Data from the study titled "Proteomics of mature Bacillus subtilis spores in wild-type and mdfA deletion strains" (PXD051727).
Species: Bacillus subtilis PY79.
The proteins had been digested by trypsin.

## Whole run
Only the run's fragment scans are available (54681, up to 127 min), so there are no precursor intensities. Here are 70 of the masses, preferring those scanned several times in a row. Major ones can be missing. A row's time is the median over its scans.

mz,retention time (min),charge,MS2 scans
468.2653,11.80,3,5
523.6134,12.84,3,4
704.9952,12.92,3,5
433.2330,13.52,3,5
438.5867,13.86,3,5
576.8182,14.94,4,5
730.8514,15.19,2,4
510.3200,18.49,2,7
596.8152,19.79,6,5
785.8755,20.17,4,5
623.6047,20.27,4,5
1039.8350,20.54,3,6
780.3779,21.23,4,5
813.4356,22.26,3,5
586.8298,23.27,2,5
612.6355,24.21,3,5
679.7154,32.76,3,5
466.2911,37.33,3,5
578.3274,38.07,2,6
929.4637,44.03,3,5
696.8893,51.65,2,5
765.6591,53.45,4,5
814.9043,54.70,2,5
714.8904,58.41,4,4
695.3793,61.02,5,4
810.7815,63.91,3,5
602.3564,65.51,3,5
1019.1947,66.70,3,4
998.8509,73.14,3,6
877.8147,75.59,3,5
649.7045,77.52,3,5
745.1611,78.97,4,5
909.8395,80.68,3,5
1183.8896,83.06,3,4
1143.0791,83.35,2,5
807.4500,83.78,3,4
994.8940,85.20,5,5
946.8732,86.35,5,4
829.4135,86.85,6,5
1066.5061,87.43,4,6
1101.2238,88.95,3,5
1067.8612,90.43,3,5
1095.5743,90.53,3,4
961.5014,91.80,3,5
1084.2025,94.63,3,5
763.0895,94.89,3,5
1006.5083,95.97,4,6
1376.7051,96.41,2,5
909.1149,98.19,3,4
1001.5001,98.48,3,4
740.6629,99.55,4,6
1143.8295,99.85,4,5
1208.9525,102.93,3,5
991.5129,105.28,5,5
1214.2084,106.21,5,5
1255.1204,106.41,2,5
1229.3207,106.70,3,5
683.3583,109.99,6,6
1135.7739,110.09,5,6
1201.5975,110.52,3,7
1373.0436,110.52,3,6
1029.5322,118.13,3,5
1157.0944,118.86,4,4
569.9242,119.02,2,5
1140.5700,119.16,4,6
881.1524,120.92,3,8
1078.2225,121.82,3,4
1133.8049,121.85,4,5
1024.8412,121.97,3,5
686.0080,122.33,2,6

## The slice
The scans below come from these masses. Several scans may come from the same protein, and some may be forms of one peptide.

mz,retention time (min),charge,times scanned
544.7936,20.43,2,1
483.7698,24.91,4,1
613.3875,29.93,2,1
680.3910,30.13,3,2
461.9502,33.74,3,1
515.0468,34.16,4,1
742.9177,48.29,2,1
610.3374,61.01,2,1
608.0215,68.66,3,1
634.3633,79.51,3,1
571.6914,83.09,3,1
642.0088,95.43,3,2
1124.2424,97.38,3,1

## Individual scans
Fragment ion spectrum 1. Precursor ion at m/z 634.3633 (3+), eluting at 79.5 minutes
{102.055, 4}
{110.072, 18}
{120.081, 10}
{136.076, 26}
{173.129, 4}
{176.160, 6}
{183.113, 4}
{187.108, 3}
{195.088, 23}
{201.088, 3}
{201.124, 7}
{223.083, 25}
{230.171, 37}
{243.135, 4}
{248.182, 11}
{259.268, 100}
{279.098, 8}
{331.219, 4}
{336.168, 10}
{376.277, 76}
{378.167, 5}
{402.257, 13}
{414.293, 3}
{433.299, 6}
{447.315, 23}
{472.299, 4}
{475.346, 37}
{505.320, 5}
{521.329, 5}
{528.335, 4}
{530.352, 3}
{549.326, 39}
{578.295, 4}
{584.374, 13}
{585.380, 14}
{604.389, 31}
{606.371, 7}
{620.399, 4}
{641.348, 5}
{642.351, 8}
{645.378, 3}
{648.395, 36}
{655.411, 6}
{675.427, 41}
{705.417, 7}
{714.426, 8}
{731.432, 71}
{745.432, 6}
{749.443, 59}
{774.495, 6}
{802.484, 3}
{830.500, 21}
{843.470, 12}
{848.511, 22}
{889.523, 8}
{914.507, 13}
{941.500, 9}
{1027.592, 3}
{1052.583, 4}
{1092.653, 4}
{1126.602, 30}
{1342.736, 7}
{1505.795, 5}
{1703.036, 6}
Interpretation: [TMT6plex]-TAFVTVYDVAEVK[TMT6plex] as its M+1 isotope
Confidence: 99%
Source protein: UPF0750 membrane protein YdeO (ydeO, P96672)
Annotation:
y1 376.277
b5-H2O 731.432
b5 749.443
y4 675.427
b3 549.326
tag ion 230.171
y2 475.346
b4 648.395
y3 604.389
b8 1126.602
imm Y 136.076
b6 848.511
b6-H2O 830.500
b2 402.257
imm F 120.081
int. YD 279.098
y6 889.523
int. VT 201.124
y5 774.495
a3 521.329
int. VYD 378.167
imm E 102.055
b1 331.219
a4 620.399
int. VT-CO 173.129
int. VT-H2O 183.113
y7 1052.583
int. AE 201.088

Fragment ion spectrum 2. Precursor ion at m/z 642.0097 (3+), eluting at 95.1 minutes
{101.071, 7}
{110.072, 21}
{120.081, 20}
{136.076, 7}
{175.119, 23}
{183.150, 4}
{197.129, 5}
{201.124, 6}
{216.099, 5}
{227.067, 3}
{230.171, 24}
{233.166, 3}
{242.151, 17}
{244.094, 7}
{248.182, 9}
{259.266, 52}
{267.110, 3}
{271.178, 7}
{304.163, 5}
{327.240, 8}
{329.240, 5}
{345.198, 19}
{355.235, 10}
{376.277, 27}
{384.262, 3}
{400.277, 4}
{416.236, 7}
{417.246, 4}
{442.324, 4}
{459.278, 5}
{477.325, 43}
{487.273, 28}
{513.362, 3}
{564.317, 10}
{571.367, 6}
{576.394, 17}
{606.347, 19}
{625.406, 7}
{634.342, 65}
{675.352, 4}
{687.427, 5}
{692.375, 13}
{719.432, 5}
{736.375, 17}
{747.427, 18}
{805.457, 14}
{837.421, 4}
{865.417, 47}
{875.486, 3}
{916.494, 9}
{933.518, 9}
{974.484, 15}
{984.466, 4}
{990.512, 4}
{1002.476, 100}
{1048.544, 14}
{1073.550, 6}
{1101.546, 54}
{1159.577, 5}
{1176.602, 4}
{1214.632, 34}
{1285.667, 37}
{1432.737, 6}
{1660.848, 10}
Interpretation: [TMT6plex]-N[Deamidated]AAFIQDQLQFLER as its M+1 isotope
Confidence: 90%
Source protein: Putative cysteine ligase BshC (bshC, P55342)
Annotation:
b4 634.342
b8-NH3 1101.546
b9-NH3 1214.632
b3 487.273
tag ion 230.171
y1 175.119
imm F 120.081
a4 606.347
b1 345.198
b5 747.427
y8 1048.544
y6 805.457
y5 692.375
y4 564.317
y7 933.518
y7-NH3 916.494
imm Q 101.071
b2 416.236
y2 304.163
y9-NH3 1159.577
a3 459.278
a5 719.432
y5-NH3 675.352
b7 990.512
y3 417.246
y9 1176.602
b6 875.486

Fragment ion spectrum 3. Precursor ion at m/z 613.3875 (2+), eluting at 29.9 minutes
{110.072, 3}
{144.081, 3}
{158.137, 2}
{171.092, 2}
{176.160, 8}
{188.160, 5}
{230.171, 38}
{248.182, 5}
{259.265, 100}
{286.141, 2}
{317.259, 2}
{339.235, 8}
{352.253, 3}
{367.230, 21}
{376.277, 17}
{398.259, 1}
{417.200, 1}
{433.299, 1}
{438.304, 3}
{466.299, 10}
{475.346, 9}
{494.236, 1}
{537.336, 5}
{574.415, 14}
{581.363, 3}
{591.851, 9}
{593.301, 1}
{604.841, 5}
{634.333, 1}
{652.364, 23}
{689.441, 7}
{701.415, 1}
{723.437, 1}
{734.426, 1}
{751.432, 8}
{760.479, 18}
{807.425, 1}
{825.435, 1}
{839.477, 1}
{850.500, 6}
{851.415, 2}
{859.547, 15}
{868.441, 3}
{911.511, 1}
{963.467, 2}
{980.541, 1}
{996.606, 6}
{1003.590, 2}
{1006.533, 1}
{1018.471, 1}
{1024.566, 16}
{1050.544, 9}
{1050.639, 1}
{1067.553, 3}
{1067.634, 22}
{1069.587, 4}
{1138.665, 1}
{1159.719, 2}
Interpretation: [TMT6plex]-HVADVVK[TMT6plex]
Confidence: 99%
Source protein: Putative cysteine desulfurase IscS 1 (iscS1, O34599)
Annotation:
tag ion 230.171
b4 652.364
b1 367.230
y5 760.479
y1 376.277
y6 859.547
y3 574.415
b2 466.299
y2 475.346
b5 751.432
a1 339.235
y4 689.441
b6 850.500
b3 537.336
imm H 110.072
a2 438.304
int. VAD 286.141
a5 723.437

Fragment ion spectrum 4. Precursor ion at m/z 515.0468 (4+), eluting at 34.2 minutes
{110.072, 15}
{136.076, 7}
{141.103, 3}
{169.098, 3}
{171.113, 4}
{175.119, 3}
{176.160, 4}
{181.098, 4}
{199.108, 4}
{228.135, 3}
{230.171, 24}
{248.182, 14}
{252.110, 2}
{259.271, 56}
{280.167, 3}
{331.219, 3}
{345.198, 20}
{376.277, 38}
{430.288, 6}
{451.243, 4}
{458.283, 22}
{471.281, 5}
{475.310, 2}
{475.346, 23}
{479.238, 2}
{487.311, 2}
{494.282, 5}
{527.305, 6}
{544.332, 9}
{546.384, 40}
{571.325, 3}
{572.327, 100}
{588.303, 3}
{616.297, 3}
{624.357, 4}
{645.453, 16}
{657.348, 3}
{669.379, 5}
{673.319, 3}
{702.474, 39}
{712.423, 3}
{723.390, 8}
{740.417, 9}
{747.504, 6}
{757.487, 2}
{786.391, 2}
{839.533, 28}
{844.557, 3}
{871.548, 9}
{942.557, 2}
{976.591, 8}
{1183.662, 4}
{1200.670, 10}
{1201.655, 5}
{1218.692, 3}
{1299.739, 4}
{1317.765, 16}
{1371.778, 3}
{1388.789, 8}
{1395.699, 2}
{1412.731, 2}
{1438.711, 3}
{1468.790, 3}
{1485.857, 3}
Interpretation: [TMT6plex]-DLNPAVQNHHGVAVK[TMT6plex]
Confidence: 50%
Other possibilities: [TMT6plex]-DINPAVQNHHGVAVK[TMT6plex], 50%
Source protein: Carbamoyl phosphate synthase arginine-specific large chain (carB, P18185)
Annotation (first sequence):
b3 572.327
y3 546.384
y5 702.474
y1 376.277
y6 839.533
tag ion 230.171
y2 475.346
b2 458.283
b1 345.198
y10 1317.765
y4 645.453
imm H 110.072
b5 740.417
a3 544.332
y11 1388.789
b5-NH3 723.390
y7 976.591
a2 430.288
b4 669.379
int. AV 171.113
y11-NH3 1371.778
int. PA 169.098
y9 1218.692
y12 1485.857
int. PA-CO 141.103
int. LN 228.135
a5 712.423
b11 1412.731
int. NH 252.110
int. VQNH 479.238
b11-NH3 1395.699

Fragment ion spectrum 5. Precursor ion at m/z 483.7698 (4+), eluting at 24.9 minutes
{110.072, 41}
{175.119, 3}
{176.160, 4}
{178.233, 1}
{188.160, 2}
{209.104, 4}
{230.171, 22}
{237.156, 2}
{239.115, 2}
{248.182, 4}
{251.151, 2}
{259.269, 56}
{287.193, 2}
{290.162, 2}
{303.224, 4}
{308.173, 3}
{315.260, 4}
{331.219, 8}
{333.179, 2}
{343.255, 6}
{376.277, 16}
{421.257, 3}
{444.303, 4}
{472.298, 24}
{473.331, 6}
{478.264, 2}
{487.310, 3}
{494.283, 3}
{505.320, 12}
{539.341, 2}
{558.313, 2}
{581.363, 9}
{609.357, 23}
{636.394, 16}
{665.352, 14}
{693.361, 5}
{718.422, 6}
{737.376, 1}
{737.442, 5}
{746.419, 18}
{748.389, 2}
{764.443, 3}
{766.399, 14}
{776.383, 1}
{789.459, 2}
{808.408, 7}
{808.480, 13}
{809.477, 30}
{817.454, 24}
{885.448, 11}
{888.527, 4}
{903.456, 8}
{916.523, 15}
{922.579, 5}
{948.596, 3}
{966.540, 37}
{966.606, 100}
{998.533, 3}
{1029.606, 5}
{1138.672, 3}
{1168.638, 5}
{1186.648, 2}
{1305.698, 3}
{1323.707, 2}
Interpretation: [TMT6plex]-IEHHAVLHTC[Carbamidomethyl]EK[TMT6plex]
Confidence: 99%
Source protein: Putative cysteine desulfurase IscS 1 (iscS1, O34599)
Annotation:
imm H 110.072
parent++ 966.540
b5 817.454
b2 472.298
b3 609.357
tag ion 230.171
b4 746.419
y1 376.277
b6 916.523
y4 766.399
y3 665.352
y2 505.320
y5-H2O 885.448
a3 581.363
y5 903.456
b1 343.255
a4 718.422
b7 1029.606
y8-H2O 1168.638
int. HA 209.104
a6 888.527
a2 444.303
a1 315.260
int. HAVL 421.257
int. HAV 308.173
y2-H2O 487.310
y9-H2O 1305.698
y6-H2O 998.533
int. LH 251.151
a5 789.459
y9 1323.707
y8 1186.648
y7++ 558.313
y4-H2O 748.389
int. HT 239.115
y3++ 333.179

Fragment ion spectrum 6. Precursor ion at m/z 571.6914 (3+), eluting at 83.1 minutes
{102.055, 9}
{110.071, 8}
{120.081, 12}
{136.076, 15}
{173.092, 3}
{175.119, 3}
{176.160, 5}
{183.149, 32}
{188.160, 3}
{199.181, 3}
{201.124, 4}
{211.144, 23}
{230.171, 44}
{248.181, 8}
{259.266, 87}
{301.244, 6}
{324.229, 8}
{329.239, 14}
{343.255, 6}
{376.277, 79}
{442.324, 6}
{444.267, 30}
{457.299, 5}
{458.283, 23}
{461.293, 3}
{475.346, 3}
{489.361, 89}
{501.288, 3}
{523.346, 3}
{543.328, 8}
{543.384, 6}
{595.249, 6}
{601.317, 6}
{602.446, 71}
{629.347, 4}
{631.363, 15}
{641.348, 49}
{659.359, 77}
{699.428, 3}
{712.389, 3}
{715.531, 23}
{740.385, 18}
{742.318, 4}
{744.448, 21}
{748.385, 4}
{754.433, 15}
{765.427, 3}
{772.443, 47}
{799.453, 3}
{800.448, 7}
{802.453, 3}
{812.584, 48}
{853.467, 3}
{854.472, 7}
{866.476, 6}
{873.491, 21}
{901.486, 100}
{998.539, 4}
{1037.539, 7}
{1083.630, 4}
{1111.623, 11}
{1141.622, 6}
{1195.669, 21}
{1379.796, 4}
Interpretation: [TMT6plex]-VDQSLEPLLLK[TMT6plex]
Confidence: 99%
Source protein: Putative cysteine ligase BshC (bshC, P55342)
Annotation:
b6 901.486
y2 489.361
y1 376.277
b4 659.359
y3 602.446
b4-H2O 641.348
y5 812.584
b5 772.443
tag ion 230.171
int. PL-CO 183.149
b2 444.267
y4 715.531
int. PL 211.144
a6 873.491
a5 744.448
b5-H2O 754.433
a4 631.363
b1 329.239
b8 1111.623
imm E 102.055
int. PLL 324.229
a1 301.244
b7 998.539
int. SL 201.124
a8 1083.630

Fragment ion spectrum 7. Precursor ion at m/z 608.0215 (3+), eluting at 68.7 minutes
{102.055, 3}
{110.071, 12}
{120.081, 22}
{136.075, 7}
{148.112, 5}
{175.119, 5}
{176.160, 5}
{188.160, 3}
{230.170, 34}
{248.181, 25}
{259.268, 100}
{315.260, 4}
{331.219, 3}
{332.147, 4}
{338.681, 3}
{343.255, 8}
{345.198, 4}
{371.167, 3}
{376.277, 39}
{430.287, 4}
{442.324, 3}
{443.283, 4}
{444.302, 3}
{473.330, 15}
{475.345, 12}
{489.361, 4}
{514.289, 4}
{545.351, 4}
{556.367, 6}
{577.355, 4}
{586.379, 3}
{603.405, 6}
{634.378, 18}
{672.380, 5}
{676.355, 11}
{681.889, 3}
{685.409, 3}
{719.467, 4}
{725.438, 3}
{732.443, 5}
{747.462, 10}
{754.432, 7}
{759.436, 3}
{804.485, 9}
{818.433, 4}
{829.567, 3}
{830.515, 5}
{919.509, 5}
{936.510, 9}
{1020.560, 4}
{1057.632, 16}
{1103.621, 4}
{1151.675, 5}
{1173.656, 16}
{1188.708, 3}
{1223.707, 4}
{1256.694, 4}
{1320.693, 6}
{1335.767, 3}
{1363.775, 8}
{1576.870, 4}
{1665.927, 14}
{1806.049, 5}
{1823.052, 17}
Interpretation: [TMT6plex]-ISFGLGNTAEQVK[TMT6plex]
Confidence: 99%
Source protein: Putative cysteine desulfurase IscS 1 (iscS1, O34599)
Annotation:
y1 376.277
tag ion 230.170
imm F 120.081
b4 634.378
y2 475.345
b5 747.462
b6 804.485
b1 343.255
y3 603.405
y4 732.443
b2 430.287
a5 719.467
b3 577.355
a1 315.260
imm E 102.055
y3-NH3 586.379

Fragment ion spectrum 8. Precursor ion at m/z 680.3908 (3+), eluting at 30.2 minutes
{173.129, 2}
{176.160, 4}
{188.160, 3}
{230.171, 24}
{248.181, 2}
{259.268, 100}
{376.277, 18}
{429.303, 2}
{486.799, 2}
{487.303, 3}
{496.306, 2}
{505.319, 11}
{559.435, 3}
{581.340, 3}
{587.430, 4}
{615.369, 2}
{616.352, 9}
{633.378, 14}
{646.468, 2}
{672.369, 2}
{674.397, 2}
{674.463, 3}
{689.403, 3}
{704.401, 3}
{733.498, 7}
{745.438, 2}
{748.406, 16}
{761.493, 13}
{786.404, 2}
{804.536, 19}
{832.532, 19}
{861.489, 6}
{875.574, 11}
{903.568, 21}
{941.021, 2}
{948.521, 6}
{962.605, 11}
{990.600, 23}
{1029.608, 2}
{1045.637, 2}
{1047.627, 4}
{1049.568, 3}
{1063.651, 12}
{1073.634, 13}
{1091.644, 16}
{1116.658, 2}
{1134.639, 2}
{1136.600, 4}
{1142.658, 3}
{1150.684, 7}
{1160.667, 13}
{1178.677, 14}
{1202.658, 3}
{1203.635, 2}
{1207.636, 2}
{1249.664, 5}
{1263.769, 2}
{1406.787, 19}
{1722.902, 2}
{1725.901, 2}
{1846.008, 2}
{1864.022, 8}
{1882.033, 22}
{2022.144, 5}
Interpretation: [TMT6plex]-K[TMT6plex]SSAASTSLDQEK[TMT6plex]
Confidence: 99%
Source protein: Putative cysteine ligase BshC (bshC, P55342)
Annotation:
tag ion 230.171
b6 990.600
b5 903.568
b10 1406.787
b4 832.532
a4 804.536
y1 376.277
y4 748.406
b7 1091.644
y3 633.378
b8 1178.677
b3 761.493
b8-H2O 1160.667
b7-H2O 1073.634
a7 1063.651
y2 505.319
a5 875.574
a6 962.605
y3-NH3 616.352
a3 733.498
a8 1150.684
y6 948.521
y5 861.489
y8 1136.600
b1 587.430
a1 559.435
b2 674.463
y2-H2O 487.303
y7 1049.568
y3-H2O 615.369
a2 646.468
b6-H2O++ 486.799
y9 1207.636

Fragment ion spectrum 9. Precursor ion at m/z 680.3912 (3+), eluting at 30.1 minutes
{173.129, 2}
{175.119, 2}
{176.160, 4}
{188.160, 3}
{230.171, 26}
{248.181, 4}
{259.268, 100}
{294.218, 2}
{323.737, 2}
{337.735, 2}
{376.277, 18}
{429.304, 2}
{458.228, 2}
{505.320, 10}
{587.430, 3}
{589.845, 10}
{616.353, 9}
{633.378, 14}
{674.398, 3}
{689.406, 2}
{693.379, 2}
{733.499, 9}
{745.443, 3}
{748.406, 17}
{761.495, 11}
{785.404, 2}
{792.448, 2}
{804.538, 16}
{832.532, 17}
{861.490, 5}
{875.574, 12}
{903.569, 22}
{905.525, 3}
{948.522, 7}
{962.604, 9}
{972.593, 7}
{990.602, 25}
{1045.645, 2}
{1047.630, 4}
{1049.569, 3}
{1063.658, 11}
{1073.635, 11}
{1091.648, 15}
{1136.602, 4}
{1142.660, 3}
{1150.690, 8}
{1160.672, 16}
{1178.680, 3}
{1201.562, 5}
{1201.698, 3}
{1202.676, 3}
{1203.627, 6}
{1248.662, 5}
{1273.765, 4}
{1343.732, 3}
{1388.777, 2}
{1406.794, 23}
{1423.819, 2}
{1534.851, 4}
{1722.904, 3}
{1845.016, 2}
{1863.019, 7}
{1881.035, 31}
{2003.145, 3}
Same precursor as scan 8 and at about the same time. Recurring here: scan 8's y1, y2, y3, y4, y5, y6, y7 and y8.
Interpretation: [TMT6plex]-K[TMT6plex]SSAASTSLDQEK[TMT6plex]
Confidence: 99%
Source protein: Putative cysteine ligase BshC (bshC, P55342)
Annotation:
tag ion 230.171
b6 990.602
b10 1406.794
b5 903.569
y1 376.277
b4 832.532
y4 748.406
a4 804.538
b8-H2O 1160.672
b7 1091.648
y3 633.378
a5 875.574
b7-H2O 1073.635
a7 1063.658
b3 761.495
b8++ 589.845
y2 505.320
a6 962.604
y3-NH3 616.353
a3 733.499
a8 1150.690
b6-H2O 972.593
y6 948.522
y5 861.490
b9-H2O 1273.765
b11 1534.851
y8 1136.602
b1 587.430
b8 1178.680
y7 1049.569
b1++ 294.218
b10-H2O 1388.777
b2++ 337.735

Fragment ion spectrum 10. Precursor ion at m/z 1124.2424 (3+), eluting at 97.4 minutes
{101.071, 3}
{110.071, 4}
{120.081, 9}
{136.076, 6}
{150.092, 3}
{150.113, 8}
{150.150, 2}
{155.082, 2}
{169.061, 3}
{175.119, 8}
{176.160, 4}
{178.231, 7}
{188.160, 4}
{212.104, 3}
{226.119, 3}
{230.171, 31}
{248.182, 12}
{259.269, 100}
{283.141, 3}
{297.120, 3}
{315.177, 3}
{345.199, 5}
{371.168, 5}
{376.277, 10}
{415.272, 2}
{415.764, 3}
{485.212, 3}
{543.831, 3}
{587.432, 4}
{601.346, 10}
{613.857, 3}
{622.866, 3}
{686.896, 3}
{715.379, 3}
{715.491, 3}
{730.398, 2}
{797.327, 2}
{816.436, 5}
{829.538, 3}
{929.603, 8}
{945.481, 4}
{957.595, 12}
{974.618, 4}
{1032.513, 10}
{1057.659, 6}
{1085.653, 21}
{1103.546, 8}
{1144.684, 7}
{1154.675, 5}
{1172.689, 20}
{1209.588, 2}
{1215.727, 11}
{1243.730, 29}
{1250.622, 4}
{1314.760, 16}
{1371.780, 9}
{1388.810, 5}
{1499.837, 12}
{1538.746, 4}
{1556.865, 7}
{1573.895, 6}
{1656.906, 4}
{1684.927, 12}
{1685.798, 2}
Interpretation: not identified

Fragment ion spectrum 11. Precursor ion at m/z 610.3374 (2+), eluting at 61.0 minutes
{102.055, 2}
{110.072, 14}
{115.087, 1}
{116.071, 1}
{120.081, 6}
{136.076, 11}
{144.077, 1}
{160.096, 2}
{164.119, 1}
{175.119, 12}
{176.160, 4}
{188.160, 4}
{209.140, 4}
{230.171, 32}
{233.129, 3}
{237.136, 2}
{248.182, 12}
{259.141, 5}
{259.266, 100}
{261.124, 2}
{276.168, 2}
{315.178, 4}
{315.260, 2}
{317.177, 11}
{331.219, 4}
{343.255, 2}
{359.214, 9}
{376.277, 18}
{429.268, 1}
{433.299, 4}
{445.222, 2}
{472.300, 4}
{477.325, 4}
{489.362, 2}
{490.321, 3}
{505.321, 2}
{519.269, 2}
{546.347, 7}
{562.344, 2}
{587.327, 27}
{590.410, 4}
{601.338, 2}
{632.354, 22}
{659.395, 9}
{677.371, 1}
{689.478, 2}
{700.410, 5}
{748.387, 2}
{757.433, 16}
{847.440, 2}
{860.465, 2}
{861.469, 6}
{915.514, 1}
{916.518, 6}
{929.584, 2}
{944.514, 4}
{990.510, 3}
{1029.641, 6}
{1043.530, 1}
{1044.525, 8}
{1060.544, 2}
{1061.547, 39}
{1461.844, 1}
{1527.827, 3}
Interpretation: [TMT6plex]-ELDLGWTR as its M+1 isotope
Confidence: 99%
Source protein: Putative cysteine ligase BshC (bshC, P55342)
Annotation:
tag ion 230.171
b3 587.327
y5 632.354
b5 757.433
y1 175.119
b1 359.214
y7 isotope 861.469
y2-NH3 259.141
b4 700.410
a1 331.219
b2 472.300
y7 860.465
y4 519.269
y2 276.168
y3-NH3 445.222
imm E 102.055

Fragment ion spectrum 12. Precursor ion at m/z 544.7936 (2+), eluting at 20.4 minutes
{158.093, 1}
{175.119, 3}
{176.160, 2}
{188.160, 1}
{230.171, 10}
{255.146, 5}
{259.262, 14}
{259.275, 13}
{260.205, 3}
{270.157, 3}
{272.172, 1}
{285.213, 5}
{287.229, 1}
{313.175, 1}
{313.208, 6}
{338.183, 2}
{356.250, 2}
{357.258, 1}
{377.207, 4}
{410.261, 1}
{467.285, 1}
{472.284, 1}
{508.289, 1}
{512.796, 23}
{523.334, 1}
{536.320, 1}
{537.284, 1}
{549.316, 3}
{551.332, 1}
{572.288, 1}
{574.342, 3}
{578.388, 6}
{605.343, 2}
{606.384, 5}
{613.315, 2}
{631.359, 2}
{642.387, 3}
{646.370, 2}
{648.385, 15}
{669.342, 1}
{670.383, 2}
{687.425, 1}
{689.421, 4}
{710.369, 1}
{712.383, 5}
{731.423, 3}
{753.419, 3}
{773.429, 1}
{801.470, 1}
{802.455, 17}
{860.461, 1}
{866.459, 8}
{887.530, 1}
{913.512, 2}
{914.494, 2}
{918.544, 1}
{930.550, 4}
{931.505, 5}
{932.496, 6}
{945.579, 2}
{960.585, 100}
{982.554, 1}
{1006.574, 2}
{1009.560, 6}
Interpretation: [TMT6plex]-M[Oxidation]PPVM[Oxidation]PR
Confidence: 90%
Source protein: Putative cysteine ligase BshC (bshC, P55342)
Annotation:
parent-CH4SO++ 512.796
y6-CH4SO 648.385
tag ion 230.171
b4-CH4SO 606.384
y6 712.383
y2-NH3 255.146
b1 377.207
y1 175.119
b5-CH4SO 753.419
a4 642.387
b4 670.383
y2 272.172
y5-CH4SO 551.332
b2-CH4SO 410.261
y1-NH3 158.093
Likely interfering peptide: [TMT6plex]-SGVTINNR/2 at m/z 545.31, with b4 574.342, b5 687.425, y7 773.429, b6 801.470

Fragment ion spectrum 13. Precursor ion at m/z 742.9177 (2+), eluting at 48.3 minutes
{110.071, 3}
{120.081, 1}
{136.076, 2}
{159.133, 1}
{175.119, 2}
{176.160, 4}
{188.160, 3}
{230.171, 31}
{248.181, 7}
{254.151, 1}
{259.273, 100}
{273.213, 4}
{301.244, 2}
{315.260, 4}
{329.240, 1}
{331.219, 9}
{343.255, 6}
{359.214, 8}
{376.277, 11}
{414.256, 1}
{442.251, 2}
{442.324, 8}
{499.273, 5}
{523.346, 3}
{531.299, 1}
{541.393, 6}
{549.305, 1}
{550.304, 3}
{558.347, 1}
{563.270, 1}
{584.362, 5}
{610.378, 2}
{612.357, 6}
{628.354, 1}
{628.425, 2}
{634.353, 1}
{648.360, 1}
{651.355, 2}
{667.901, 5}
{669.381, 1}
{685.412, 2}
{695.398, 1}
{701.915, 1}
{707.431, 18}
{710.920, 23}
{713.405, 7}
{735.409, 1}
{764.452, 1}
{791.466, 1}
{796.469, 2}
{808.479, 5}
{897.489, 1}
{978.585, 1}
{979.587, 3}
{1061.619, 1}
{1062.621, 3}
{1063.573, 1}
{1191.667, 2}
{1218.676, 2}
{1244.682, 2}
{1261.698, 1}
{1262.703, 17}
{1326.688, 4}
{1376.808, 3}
Interpretation: [TMT6plex]-EM[Oxidation]GITPSFK[TMT6plex] as its M+1 isotope
Confidence: 99%
Source protein: Carbamoyl phosphate synthase arginine-specific large chain (carB, P18185)
Annotation:
tag ion 230.171
y4 707.431
y1 376.277
a1 331.219
b1 359.214
b5-CH4SO 713.405
b4-CH4SO 612.357
b3-CH4SO 499.273
y5 808.479
y8-CH4SO isotope 1062.621
y7 isotope 979.587
y2 523.346
b2-CH4SO 442.251
y3 610.378
imm F 120.081
b7-CH4SO 897.489
y7 978.585
b3 563.270
y8-CH4SO 1061.619

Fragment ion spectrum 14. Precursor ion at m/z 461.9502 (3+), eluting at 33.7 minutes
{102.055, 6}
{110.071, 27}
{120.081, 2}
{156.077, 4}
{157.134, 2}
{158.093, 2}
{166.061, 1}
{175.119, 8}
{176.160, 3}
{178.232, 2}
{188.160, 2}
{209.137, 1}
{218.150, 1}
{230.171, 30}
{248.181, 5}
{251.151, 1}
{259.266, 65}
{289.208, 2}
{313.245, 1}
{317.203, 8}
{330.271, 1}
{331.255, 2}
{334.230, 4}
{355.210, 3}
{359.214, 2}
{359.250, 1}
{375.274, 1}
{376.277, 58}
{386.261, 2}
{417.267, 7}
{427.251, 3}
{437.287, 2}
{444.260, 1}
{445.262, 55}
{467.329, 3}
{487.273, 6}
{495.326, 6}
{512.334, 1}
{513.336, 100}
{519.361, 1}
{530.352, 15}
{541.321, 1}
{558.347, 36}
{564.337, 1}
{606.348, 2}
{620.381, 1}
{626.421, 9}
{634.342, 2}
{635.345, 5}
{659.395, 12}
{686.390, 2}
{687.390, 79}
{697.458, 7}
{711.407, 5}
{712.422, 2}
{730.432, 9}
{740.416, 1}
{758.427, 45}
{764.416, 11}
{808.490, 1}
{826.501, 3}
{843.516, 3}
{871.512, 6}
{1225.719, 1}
Interpretation: [TMT6plex]-SQIEAIHK[TMT6plex]
Confidence: 99%
Source protein: Putative cysteine ligase BshC (bshC, P55342)
Annotation:
y2 513.336
b4 687.390
y1 376.277
b2 445.262
b5 758.427
b3 558.347
tag ion 230.171
imm H 110.071
a3 530.352
a4 659.395
a5 730.432
y3 626.421
b1 317.203
a2 417.267
y4 697.458
imm E 102.055
b6 871.512
y2-H2O 495.326
y5 826.501
b2-H2O 427.251
a6 843.516
a1 289.208
b5-H2O 740.416
y5-H2O 808.490
y1-NH3 359.250
int. IH 251.151
b3-NH3 541.321

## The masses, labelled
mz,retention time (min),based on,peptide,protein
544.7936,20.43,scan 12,[TMT6plex]-M[Oxidation]PPVM[Oxidation]PR,bshC
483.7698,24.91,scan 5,[TMT6plex]-IEHHAVLHTC[Carbamidomethyl]EK[TMT6plex],iscS1
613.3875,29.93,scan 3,[TMT6plex]-HVADVVK[TMT6plex],iscS1
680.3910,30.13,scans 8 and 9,[TMT6plex]-K[TMT6plex]SSAASTSLDQEK[TMT6plex],bshC
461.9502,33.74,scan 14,[TMT6plex]-SQIEAIHK[TMT6plex],bshC
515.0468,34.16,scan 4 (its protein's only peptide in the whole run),[TMT6plex]-DLNPAVQNHHGVAVK[TMT6plex] (I or L uncertain),carB (rests on one peptide)
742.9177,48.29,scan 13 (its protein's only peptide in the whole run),[TMT6plex]-EM[Oxidation]GITPSFK[TMT6plex] as its M+1 isotope,carB (rests on one peptide)
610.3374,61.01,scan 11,[TMT6plex]-ELDLGWTR as its M+1 isotope,bshC
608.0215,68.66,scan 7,[TMT6plex]-ISFGLGNTAEQVK[TMT6plex],iscS1
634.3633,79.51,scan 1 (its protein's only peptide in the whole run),[TMT6plex]-TAFVTVYDVAEVK[TMT6plex] as its M+1 isotope,ydeO (rests on one peptide)
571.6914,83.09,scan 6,[TMT6plex]-VDQSLEPLLLK[TMT6plex],bshC
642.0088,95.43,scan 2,[TMT6plex]-N[Deamidated]AAFIQDQLQFLER as its M+1 isotope,bshC
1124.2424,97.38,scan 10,unassigned,-

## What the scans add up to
- Scans 2, 6, 8, 9, 11, 12 and 14: 6 peptides of Putative cysteine ligase BshC (bshC, P55342). These scans cover residues 163-175, 306-313, 371-377, 431-438 and 447-471 of its 539 residues.
- Scans 3, 5 and 7: 3 peptides of Putative cysteine desulfurase IscS 1 (iscS1, O34599). These scans cover residues 98-109, 353-365 and 370-376 of its 379 residues.
- Scans 4 and 13: 2 peptides of Carbamoyl phosphate synthase arginine-specific large chain (carB, P18185). These scans cover residues 514-522 and 869-883 of its 1030 residues.